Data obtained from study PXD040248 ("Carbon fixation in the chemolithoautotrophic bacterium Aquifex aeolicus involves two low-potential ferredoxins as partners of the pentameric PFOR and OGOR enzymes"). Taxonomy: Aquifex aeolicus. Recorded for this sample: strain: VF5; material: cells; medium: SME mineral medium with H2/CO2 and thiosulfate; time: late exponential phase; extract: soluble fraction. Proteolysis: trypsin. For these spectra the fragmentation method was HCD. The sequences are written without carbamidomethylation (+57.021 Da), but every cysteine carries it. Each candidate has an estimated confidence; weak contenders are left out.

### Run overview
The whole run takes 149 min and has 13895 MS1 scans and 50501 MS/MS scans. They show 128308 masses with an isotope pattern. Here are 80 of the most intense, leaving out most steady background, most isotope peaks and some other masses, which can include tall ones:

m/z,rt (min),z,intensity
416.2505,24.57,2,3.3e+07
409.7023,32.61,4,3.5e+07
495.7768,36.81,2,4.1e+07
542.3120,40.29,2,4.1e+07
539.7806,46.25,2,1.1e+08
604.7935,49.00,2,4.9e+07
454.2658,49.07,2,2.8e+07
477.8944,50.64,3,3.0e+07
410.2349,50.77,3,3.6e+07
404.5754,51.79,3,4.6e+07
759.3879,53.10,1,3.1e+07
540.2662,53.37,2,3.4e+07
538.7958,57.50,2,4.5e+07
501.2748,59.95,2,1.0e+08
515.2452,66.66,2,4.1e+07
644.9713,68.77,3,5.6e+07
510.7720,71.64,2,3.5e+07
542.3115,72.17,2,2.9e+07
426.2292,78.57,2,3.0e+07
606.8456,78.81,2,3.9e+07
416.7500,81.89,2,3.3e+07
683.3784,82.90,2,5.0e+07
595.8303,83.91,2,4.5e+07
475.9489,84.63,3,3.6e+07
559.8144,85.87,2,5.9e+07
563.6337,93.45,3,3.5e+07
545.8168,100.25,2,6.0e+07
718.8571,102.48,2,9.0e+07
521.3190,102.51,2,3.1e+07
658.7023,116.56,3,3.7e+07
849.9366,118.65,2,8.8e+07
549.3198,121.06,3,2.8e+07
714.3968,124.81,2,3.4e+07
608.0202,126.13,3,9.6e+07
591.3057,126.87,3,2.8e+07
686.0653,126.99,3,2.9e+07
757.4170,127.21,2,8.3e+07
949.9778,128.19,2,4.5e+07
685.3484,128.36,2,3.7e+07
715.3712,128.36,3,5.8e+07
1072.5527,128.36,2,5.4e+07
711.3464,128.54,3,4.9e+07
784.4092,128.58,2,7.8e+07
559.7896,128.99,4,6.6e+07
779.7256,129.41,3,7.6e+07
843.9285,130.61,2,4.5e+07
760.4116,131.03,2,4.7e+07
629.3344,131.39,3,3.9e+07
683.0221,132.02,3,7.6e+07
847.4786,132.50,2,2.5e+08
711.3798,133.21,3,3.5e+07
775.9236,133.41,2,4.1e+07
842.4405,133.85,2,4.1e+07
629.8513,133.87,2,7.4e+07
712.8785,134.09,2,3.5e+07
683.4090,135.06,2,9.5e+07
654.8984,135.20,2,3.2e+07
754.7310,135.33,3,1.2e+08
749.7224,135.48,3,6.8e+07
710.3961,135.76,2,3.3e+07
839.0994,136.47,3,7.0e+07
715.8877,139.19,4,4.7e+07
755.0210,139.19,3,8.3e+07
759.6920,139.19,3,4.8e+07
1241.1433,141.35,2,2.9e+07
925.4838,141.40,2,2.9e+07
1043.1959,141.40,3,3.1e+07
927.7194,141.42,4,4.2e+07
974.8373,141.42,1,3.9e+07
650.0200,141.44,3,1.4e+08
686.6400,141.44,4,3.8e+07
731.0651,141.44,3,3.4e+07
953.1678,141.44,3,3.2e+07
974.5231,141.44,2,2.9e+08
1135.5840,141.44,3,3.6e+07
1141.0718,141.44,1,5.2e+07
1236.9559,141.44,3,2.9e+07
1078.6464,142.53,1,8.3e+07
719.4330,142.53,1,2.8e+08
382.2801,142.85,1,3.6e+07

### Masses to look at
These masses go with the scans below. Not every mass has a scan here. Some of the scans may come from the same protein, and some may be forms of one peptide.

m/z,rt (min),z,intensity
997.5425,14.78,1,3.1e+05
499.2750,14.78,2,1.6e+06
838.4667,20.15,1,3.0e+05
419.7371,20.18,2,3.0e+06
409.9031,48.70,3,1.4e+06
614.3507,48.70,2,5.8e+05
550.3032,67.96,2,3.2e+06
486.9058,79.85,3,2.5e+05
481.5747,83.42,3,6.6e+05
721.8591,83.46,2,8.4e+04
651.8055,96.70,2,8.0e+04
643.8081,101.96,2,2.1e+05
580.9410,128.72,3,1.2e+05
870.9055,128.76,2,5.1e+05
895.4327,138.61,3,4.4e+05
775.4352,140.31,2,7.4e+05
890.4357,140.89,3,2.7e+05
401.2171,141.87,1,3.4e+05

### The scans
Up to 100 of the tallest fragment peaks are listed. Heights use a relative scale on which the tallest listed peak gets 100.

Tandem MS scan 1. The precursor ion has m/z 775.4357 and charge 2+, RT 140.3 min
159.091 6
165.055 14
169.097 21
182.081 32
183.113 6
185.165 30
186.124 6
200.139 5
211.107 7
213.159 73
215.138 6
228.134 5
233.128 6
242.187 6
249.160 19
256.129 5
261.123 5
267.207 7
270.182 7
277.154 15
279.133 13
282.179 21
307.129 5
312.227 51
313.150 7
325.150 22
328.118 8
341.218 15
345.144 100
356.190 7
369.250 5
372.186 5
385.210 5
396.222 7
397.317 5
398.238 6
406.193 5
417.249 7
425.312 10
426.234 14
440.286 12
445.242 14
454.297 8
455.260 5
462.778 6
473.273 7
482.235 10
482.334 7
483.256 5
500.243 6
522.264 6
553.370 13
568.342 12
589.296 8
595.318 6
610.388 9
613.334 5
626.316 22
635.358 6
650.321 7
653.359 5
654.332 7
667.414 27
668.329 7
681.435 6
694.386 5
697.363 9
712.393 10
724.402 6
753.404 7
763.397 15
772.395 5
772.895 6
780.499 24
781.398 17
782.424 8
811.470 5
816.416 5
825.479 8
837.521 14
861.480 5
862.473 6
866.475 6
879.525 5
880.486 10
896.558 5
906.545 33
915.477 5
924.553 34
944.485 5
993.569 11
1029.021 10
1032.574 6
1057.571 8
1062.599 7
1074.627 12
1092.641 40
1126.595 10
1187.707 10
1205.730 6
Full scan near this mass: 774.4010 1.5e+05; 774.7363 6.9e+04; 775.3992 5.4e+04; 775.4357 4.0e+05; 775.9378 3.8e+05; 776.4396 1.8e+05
What each peak is: internal PA = 169.10, y1 = 182.08, a2 = 185.17, b2 = 213.16, internal GGL = 228.13, internal LY-CO = 249.16, internal SPA = 256.13, internal VIG = 270.18, internal LY = 277.15, internal PAL = 282.18, b3 = 312.23, internal GSPA = 313.15, internal VIGA = 341.22, y2 = 345.14, a4 = 397.32, b4 = 425.31, internal PALY = 445.24, b5 = 482.33, b6 = 553.37, b7 = 610.39, y5 = 626.32, b8 = 667.41, b9 = 780.50, b10 = 837.52, a11 = 896.56, b11-H2O = 906.55, b11 = 924.55, b13-H2O = 1074.63, b13 = 1092.64, b14-H2O = 1187.71, b14 = 1205.73
Top candidate: VLVIGAGGLGSPALYY - 99%

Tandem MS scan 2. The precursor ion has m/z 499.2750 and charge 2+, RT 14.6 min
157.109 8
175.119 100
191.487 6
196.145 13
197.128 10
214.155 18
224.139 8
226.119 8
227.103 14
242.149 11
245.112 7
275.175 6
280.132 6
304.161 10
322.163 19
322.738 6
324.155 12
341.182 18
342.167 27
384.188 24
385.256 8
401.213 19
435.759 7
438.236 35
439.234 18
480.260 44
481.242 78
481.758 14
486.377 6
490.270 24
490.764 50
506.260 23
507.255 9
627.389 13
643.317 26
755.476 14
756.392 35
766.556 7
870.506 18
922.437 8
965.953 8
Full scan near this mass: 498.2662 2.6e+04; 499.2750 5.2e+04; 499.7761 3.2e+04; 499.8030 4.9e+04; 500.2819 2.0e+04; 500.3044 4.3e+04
What each peak is: y1-H2O = 157.11, y1 = 175.12, a2 = 214.16, b2-H2O = 224.14, b2 = 242.15, y2 = 304.16, y5(2+) = 322.16, prec-H2O(2+) = 490.27, prec-NH3(2+) = 490.76, y4 = 506.26, y5 = 643.32, y6 = 756.39
Top candidate: QILHTTER - 99%

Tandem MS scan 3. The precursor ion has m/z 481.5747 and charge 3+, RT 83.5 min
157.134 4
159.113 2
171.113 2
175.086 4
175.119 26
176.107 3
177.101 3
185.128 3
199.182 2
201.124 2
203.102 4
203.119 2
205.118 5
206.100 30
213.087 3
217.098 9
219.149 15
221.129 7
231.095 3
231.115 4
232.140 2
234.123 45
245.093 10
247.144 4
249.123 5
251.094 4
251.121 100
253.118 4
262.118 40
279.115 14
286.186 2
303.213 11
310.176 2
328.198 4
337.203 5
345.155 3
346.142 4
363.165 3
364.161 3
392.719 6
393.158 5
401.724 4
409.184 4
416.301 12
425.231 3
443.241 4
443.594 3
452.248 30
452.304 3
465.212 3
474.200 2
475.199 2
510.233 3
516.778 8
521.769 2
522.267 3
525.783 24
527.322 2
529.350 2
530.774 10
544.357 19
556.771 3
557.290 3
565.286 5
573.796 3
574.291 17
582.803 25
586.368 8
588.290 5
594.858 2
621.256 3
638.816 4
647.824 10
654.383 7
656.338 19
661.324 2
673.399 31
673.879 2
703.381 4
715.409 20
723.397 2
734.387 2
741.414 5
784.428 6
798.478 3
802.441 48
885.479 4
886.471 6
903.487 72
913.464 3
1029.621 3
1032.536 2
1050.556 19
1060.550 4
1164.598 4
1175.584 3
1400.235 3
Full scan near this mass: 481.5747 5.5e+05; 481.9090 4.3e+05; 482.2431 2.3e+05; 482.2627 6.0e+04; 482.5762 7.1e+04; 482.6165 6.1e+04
What each peak is: y1 = 175.12, internal FT-CO = 221.13, internal FN-CO = 234.12, internal FT = 249.12, a2 = 251.12, internal FN = 262.12, b2 = 279.12, y2-NH3 = 286.19, y2 = 303.21, y5-H2O(2+) = 328.20, y5(2+) = 337.20, internal NFT-H2O = 345.16, internal NFT = 363.17, y6-H2O(2+) = 392.72, b3 = 393.16, y6(2+) = 401.72, internal FNF = 409.18, y3 = 416.30, y7-H2O(2+) = 443.24, y7(2+) = 452.25, internal FNFT = 510.23, y8-H2O(2+) = 516.78, y8(2+) = 525.78, y4 = 544.36, y9-H2O(2+) = 573.80, y9-NH3(2+) = 574.29, y9(2+) = 582.80, y10-NH3(2+) = 647.82, y10(2+) = 656.34, y5 = 673.40, y6-H2O = 784.43, y6 = 802.44, y7-H2O = 885.48, y7 = 903.49, y8 = 1050.56, y9 = 1164.60
Top candidate: MFNFTEEQIKR - 99%

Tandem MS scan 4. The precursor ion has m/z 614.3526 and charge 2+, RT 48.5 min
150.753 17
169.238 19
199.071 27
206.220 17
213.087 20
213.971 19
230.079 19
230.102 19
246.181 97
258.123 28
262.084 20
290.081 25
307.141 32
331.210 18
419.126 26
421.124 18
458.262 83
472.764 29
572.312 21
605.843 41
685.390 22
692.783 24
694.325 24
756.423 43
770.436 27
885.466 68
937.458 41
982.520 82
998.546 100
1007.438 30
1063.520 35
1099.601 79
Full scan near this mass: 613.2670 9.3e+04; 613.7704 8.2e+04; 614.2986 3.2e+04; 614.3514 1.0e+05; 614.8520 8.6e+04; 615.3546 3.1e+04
What each peak is: internal PD = 213.09, y2 = 246.18, y4 = 458.26, y5 = 572.31, prec-NH3(2+) = 605.84, y6 = 685.39, y7 = 756.42, b7 = 770.44, y8 = 885.47, b9 = 982.52, y9 = 998.55, y10 = 1099.60
Top candidate: KTLEALNPDVK - 99%

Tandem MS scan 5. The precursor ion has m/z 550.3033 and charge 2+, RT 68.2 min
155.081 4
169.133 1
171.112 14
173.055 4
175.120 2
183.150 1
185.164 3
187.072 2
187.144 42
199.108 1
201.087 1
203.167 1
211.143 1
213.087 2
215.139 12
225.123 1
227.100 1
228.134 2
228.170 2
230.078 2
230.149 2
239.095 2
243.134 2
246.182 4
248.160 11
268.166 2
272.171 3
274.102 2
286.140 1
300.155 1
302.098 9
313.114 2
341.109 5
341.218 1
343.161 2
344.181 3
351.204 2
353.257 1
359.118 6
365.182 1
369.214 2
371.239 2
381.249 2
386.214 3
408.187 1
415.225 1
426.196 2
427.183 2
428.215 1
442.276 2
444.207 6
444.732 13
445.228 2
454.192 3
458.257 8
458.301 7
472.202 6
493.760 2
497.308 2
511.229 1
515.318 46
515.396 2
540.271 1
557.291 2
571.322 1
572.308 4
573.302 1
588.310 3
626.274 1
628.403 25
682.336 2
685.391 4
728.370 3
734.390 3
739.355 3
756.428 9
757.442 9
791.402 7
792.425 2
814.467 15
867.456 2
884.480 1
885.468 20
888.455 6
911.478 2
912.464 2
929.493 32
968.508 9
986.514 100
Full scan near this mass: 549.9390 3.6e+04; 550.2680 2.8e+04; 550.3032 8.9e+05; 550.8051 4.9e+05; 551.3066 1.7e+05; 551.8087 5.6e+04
Relative to scan 4, the neutral mass is about 128.10 Da lighter. The peaks in common include that scan's y2, y4, y5, y6, y7 and y8.
What each peak is: a2 = 187.14, b2 = 215.14, y2-H2O = 228.17, y2 = 246.18, b3 = 344.18, b4 = 415.23, y4 = 458.26, y5 = 572.31, y6 = 685.39, y7 = 756.43, y8-H2O = 867.46, y8 = 885.47
Top candidate: TLEALNPDVK - 75%; or LTEALNPDVK - 25%
The order of two neighbouring residues is in doubt.

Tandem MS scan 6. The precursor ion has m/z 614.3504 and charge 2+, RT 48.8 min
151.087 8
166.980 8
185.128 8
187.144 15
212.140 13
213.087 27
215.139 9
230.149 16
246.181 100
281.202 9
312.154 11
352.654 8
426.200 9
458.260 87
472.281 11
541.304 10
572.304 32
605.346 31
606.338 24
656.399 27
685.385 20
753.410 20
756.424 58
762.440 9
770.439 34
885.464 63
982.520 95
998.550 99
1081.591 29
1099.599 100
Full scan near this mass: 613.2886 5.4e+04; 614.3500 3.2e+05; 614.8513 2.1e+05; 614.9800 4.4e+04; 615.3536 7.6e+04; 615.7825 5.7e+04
Same precursor as scan 4 and at about the same time. Shared peaks include scan 4's y2, y4, y5, y6, y7, y8, y9 and y10.
What each peak is: internal AL = 185.13, internal TL-CO = 187.14, b2-H2O = 212.14, internal PD = 213.09, internal TL = 215.14, b2 = 230.15, y2 = 246.18, internal PDV = 312.15, internal NPDV = 426.20, y4 = 458.26, b4 = 472.28, b10(2+) = 541.30, y5 = 572.30, prec-H2O(2+) = 605.35, b6 = 656.40, y6 = 685.39, b7-NH3 = 753.41, y7 = 756.42, b7 = 770.44, y8 = 885.46, b9 = 982.52, y9 = 998.55, b10 = 1081.59, y10 = 1099.60
Top candidate: KTLEALNPDVK - 99%

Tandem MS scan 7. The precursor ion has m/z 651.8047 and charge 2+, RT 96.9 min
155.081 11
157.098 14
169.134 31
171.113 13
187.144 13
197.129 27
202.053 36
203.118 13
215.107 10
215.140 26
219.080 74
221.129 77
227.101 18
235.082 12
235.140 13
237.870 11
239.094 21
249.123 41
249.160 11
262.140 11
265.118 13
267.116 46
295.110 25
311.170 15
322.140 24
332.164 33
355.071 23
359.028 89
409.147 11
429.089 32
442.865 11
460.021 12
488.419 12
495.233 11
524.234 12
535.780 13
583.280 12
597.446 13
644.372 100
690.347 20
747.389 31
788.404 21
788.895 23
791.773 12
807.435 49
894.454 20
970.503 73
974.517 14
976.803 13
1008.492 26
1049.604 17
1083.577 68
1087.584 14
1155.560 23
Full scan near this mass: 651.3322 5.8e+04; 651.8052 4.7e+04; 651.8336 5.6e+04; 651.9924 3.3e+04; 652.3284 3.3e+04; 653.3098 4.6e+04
What each peak is: a2 = 267.12, b2 = 295.11, b3 = 409.15, y6 = 747.39, y7 = 894.45, y8 = 1008.49, y9 = 1155.56
Top candidate: M[Oxidation]FNFTEEQIK - 90%
Likely also present: AM[Oxidation]IYYPLTTGR (2+), giving b2 = 219.08, b3 = 332.16, y6 = 644.37, y7 = 807.44, y9 = 1083.58

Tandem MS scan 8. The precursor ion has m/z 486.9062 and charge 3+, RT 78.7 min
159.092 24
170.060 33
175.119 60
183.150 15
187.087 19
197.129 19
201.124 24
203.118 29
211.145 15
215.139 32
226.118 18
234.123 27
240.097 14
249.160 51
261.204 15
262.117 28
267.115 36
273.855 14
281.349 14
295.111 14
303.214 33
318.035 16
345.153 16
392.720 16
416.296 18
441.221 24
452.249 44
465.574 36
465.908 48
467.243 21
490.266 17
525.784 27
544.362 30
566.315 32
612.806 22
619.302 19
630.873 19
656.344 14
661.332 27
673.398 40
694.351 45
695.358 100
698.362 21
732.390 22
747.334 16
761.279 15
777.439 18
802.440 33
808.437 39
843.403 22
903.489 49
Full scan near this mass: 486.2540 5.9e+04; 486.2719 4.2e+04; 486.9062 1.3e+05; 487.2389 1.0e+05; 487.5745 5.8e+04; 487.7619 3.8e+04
Against scan 3, this peptide measures about 15.99 Da heavier. Shared peaks include scan 3's y3, y4, y5, y6, y7, y7(2+), y8(2+) and y10(2+). Moved by the same mass: scan 3's b2 to 295.11.
What each peak is: y1 = 175.12, a2 = 267.12, b2 = 295.11, y2 = 303.21, b3-CH4SO = 345.15, y6-H2O(2+) = 392.72, y3 = 416.30, y7(2+) = 452.25, prec-CH4SO(3+) = 465.57, prec-CH4SO(3+)+i = 465.91, y8(2+) = 525.78, y4 = 544.36, y10(2+) = 656.34, y5 = 673.40, y6 = 802.44, y7 = 903.49
Top candidate: M[Oxidation]FNFTEEQIKR - 99%

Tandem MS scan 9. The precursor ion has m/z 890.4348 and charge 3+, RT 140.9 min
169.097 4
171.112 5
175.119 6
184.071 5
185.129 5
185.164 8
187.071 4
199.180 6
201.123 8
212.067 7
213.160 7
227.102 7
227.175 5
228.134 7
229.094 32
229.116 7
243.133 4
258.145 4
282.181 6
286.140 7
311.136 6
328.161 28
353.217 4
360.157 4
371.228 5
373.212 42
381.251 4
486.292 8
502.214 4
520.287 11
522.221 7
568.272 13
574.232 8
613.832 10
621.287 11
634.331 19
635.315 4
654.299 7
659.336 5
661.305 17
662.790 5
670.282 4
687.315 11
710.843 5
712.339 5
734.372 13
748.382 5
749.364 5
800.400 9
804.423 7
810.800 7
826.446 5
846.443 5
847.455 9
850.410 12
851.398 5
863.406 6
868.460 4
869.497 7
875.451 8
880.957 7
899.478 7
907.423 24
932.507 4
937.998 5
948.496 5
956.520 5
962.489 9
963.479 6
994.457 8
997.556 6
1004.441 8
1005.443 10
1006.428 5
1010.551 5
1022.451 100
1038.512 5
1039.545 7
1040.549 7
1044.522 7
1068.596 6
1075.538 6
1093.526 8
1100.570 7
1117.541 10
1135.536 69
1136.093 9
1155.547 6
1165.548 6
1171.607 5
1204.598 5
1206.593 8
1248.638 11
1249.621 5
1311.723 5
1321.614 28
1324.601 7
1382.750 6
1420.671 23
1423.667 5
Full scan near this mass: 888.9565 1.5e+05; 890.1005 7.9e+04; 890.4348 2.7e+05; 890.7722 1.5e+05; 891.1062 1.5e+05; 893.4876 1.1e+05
What each peak is: y1 = 175.12, internal VI-CO = 185.16, internal II-CO = 199.18, internal DI-CO = 201.12, b2-NH3 = 212.07, internal VI = 213.16, internal II = 227.18, b2 = 229.09, internal DI = 229.12, internal LDG = 286.14, b3-NH3 = 311.14, b3 = 328.16, internal MDI = 360.16, y3 = 373.21, y4 = 520.29, internal KDYD = 522.22, y10(2+) = 568.27, b5 = 574.23, y5 = 634.33, b11(2+) = 661.31, b6-NH3 = 670.28, b6 = 687.32, b12(2+) = 710.84, y6 = 749.36, b7 = 800.40, y7 = 850.41, y8 = 907.42, y9-H2O = 1004.44, y9-NH3 = 1005.44, y9 = 1022.45, y18-NH3(2+) = 1039.55, y10-H2O = 1117.54, y10 = 1135.54, b10 = 1206.59, y11 = 1248.64, b11 = 1321.61, b12 = 1420.67
Top candidate: NNVMDIIKDYDVILDGTDNFPTR at M+1 - 99%

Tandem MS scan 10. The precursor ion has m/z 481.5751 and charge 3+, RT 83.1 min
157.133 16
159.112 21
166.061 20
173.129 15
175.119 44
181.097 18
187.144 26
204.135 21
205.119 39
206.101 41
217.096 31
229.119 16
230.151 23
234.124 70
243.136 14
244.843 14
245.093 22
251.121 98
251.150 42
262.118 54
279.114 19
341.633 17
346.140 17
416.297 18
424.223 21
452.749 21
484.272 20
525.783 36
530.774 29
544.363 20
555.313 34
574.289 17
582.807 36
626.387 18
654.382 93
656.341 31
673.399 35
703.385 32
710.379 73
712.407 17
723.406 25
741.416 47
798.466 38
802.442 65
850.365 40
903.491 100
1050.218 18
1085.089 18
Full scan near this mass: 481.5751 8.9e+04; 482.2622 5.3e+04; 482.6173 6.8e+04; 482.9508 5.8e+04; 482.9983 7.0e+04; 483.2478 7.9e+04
The same precursor as scan 3 and at about the same time. Shared peaks include scan 3's y3, y4, y5, y6, y7, y8(2+), y9(2+) and y10(2+).
What each peak is: y1 = 175.12, a2 = 251.12, b2 = 279.11, y3 = 416.30, y8(2+) = 525.78, y4 = 544.36, y9-NH3(2+) = 574.29, y9(2+) = 582.81, y10(2+) = 656.34, y5 = 673.40, y6 = 802.44, y7 = 903.49
Top candidate: MFNFTEEQIKR - 99%

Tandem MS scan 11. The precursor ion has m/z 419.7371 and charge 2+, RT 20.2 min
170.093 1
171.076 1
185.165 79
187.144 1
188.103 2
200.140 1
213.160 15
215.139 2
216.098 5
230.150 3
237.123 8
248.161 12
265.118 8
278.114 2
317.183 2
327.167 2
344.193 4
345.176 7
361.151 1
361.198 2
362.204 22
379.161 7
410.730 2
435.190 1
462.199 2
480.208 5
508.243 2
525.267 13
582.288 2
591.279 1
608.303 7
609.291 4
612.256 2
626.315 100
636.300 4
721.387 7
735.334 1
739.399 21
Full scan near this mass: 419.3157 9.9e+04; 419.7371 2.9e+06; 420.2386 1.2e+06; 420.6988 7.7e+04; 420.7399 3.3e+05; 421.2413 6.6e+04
What each peak is: a2 = 185.17, internal IT-CO = 187.14, internal NT-CO = 188.10, b2 = 213.16, internal IT = 215.14, internal NT = 216.10, y2-H2O = 230.15, internal TY-CO = 237.12, y2 = 248.16, internal TY = 265.12, internal YN = 278.11, y3-H2O = 344.19, y3-NH3 = 345.18, internal TYN-H2O = 361.15, y6-H2O(2+) = 361.20, y3 = 362.20, internal TYN = 379.16, prec-H2O(2+) = 410.73, internal TYNT = 480.21, y4-NH3 = 508.24, y4 = 525.27, y5-H2O = 608.30, y5-NH3 = 609.29, y5 = 626.32, y6-H2O = 721.39, y6 = 739.40
Top candidate: VITYNTK - 99%

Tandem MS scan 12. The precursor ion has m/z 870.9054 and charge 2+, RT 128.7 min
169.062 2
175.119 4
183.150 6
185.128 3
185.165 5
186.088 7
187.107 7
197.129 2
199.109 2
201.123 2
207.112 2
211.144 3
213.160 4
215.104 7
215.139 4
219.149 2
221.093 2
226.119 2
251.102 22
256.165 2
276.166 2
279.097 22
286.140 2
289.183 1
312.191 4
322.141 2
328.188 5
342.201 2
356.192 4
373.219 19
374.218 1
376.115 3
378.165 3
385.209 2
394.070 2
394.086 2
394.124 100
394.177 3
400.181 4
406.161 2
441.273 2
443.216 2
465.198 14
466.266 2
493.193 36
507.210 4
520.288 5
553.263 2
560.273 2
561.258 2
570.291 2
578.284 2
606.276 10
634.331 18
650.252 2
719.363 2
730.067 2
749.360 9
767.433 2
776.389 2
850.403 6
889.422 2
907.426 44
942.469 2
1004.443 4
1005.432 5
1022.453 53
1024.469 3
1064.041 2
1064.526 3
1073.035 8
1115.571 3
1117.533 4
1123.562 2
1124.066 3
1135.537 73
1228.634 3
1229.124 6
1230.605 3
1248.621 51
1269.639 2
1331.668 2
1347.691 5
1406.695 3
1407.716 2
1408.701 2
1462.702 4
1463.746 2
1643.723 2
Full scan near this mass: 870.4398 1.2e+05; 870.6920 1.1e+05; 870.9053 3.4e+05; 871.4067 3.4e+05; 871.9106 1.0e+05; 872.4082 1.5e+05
What each peak is: y1 = 175.12, internal VI-CO = 185.17, internal DV-CO = 187.11, internal PT = 199.11, internal VI = 213.16, internal DV = 215.10, a2 = 251.10, y2 = 276.17, b2 = 279.10, internal LDG = 286.14, internal DVI = 328.19, internal ILD = 342.20, y3-NH3 = 356.19, y3 = 373.22, b3-H2O = 376.12, internal YDV = 378.17, b3 = 394.12, internal DVIL = 441.27, a4 = 465.20, b4 = 493.19, y4 = 520.29, a5 = 578.28, b5 = 606.28, y5 = 634.33, b6 = 719.36, y6 = 749.36, y7 = 850.40, y8-H2O = 889.42, y8 = 907.43, y9-H2O = 1004.44, y9-NH3 = 1005.43, y9 = 1022.45, y10-H2O = 1117.53, y10 = 1135.54, y11-H2O = 1230.61, y11 = 1248.62, y12 = 1347.69
Top candidate: DYDVILDGTDNFPTR - 99%

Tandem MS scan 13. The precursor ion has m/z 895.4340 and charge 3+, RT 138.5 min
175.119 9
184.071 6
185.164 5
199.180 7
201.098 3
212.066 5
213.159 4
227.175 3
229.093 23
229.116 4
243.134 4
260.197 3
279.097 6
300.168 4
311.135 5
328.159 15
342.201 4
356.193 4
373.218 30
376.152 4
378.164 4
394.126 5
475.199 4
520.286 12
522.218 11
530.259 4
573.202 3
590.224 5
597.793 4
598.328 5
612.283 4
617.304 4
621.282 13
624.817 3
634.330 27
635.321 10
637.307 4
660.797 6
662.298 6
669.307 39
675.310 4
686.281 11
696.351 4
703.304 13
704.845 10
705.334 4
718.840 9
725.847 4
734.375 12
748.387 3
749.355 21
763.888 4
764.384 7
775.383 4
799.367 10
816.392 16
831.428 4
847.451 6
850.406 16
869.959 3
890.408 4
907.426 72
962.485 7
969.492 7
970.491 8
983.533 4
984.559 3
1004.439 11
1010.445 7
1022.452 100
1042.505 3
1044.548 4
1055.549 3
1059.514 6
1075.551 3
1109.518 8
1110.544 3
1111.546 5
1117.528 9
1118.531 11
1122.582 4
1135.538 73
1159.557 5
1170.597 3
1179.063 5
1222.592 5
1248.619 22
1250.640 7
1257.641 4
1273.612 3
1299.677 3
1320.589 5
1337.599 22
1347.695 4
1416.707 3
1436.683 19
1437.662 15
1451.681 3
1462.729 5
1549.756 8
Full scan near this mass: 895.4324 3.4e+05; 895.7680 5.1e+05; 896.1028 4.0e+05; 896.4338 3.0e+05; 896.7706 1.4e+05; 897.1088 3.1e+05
Compared with scan 12, the neutral mass is about 943.48 Da heavier. The peaks in common include scan 12's y5, y6, y7, y8, y9, y10, y11 and y12. Shifted by that mass: scan 12's b2 to 1222.59 (b10 here), b3 to 1337.60 (b11 here), b4 to 1436.68 (b12 here), b5 to 1549.76 (b13 here).
What each peak is: y1 = 175.12, internal VI-CO = 185.16, internal II-CO = 199.18, a2 = 201.10, b2-NH3 = 212.07, internal VI = 213.16, internal II = 227.18, b2 = 229.09, internal DI = 229.12, internal DY = 279.10, a3 = 300.17, b3-NH3 = 311.14, b3 = 328.16, internal DII = 342.20, y3-NH3 = 356.19, y3 = 373.22, internal M[Oxidation]DI = 376.15, internal YDV = 378.16, internal DYD = 394.13, b4 = 475.20, y4 = 520.29, internal KDYD = 522.22, b9(2+) = 530.26, b5-NH3 = 573.20, b5 = 590.22, y5-NH3 = 617.30, y11(2+) = 624.82, y5 = 634.33, b11-NH3(2+) = 660.80, b11(2+) = 669.31, a6 = 675.31, b6-NH3 = 686.28, b6 = 703.30, b12(2+) = 718.84, y6 = 749.36, b13(2+) = 775.38, b7-NH3 = 799.37, b7 = 816.39, y7 = 850.41, y8-NH3 = 890.41, y8 = 907.43, y9-H2O = 1004.44, y9 = 1022.45, b9 = 1059.51, y10-H2O = 1117.53, y10-H2O+i = 1118.53, y10 = 1135.54, y20(2+) = 1179.06, b10 = 1222.59, y11 = 1248.62, b11-CH4SO = 1273.61, b11-NH3 = 1320.59, b11 = 1337.60, y12 = 1347.70, b12 = 1436.68, y13 = 1462.73, b13 = 1549.76
Top candidate: NNVM[Oxidation]DIIKDYDVILDGTDNFPTR - 99%

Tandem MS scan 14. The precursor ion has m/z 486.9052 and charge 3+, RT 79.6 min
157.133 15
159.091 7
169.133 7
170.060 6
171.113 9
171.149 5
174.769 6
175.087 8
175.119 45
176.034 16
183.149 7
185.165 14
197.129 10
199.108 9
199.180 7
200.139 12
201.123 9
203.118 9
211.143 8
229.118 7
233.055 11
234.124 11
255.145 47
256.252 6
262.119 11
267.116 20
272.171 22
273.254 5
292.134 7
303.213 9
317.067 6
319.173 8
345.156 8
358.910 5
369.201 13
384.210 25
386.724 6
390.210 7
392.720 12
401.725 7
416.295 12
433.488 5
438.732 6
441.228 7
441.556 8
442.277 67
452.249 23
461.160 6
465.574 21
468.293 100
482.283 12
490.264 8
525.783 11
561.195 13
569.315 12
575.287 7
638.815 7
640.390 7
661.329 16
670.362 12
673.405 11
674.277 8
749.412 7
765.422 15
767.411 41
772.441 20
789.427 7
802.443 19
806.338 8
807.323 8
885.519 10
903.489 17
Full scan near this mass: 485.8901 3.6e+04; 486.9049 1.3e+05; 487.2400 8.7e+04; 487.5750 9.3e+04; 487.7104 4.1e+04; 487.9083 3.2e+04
The same precursor as scan 8. Recurring here: that scan's y1, y2, y3, y5, y6, y7, y7(2+) and y8(2+).
What each peak is: y1 = 175.12, y3-NH3(2+) = 200.14, a2 = 267.12, y2 = 303.21, b3-CH4SO = 345.16, y6-H2O(2+) = 392.72, y6(2+) = 401.73, y3 = 416.30, y7(2+) = 452.25, prec-CH4SO(3+) = 465.57, y8(2+) = 525.78, y5 = 673.41, y6 = 802.44, y7 = 903.49
Top candidate: M[Oxidation]FNFTEEQIKR - 99%

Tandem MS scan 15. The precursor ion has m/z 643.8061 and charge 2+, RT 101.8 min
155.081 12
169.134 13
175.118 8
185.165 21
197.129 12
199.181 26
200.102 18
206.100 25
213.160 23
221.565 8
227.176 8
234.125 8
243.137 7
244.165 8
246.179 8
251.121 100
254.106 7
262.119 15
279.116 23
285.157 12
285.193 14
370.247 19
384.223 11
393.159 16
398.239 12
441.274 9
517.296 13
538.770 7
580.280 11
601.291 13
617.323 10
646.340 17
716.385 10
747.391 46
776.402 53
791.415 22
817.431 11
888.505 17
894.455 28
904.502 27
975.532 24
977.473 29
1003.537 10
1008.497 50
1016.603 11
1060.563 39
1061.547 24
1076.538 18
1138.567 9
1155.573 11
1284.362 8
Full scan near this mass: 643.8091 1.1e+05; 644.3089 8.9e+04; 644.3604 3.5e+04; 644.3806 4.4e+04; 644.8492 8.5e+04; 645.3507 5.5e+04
Compared with scan 7, this peptide measures about 16.00 Da lighter. Recurring here: scan 7's y6, y7, y8 and y9. Moved by the same mass: scan 7's b2 to 279.12, b3 to 393.16.
What each peak is: a2 = 251.12, b2 = 279.12, y3-H2O = 370.25, b3 = 393.16, y4 = 517.30, y5 = 646.34, y6 = 747.39, y7 = 894.46, y8 = 1008.50, y9 = 1155.57
Top candidate: MFNFTEEQIK - 99%
Likely also present: AGAIAISVLTDEK (2+), giving b3 = 200.10, b5 = 384.22, y7 = 791.42, y8 = 904.50, y9 = 975.53

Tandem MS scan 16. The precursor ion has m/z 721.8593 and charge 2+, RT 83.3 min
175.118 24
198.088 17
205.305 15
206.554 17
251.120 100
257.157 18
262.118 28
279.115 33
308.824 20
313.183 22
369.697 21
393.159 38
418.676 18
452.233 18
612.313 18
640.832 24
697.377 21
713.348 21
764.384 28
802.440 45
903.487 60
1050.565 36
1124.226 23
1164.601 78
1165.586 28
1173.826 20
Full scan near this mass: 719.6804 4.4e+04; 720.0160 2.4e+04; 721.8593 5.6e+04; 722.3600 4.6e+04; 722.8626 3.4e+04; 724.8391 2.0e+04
Same neutral mass as scan 10, in a different charge state and at about the same time. Shared peaks include that scan's b2, y1, y6 and y7.
What each peak is: y1 = 175.12, a2 = 251.12, internal FN = 262.12, b2 = 279.12, b3 = 393.16, prec-NH3(2+) = 713.35, y6 = 802.44, y7 = 903.49, y8 = 1050.57, y9 = 1164.60
Top candidate: MFNFTEEQIKR - 99%

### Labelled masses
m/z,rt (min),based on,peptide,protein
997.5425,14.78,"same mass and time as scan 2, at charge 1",QILHTTER,moeB
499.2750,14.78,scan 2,QILHTTER,moeB
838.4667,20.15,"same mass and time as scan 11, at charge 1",VITYNTK,moeB
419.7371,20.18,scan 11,VITYNTK,moeB
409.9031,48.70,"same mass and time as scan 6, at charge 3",KTLEALNPDVK,moeB
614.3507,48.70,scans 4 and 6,KTLEALNPDVK,moeB
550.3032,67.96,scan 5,TLEALNPDVK (uncertain),"moeB, if the peptide is right"
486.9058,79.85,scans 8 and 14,M[Oxidation]FNFTEEQIKR,moeB
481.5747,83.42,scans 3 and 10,MFNFTEEQIKR,moeB
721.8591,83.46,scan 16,MFNFTEEQIKR,moeB
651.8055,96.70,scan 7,M[Oxidation]FNFTEEQIK,moeB
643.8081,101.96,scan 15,MFNFTEEQIK,moeB
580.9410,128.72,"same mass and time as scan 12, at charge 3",DYDVILDGTDNFPTR,moeB
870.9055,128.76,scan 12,DYDVILDGTDNFPTR,moeB
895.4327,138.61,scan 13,NNVM[Oxidation]DIIKDYDVILDGTDNFPTR,moeB
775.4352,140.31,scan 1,VLVIGAGGLGSPALYY,moeB
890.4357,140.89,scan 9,NNVMDIIKDYDVILDGTDNFPTR at M+1,moeB
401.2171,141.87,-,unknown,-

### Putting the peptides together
- Scans 1, 2, 3, 4, 6, 7, 8, 9, 10, 11, 12, 13, 14, 15 and 16: 8 peptides of Molybdopterin-synthase adenylyltransferase (moeB, O67348). These scans cover residues 1-11, 34-49, 74-81, 92-109 and 113-135 of its 271 residues. Scan 5 may belong here too.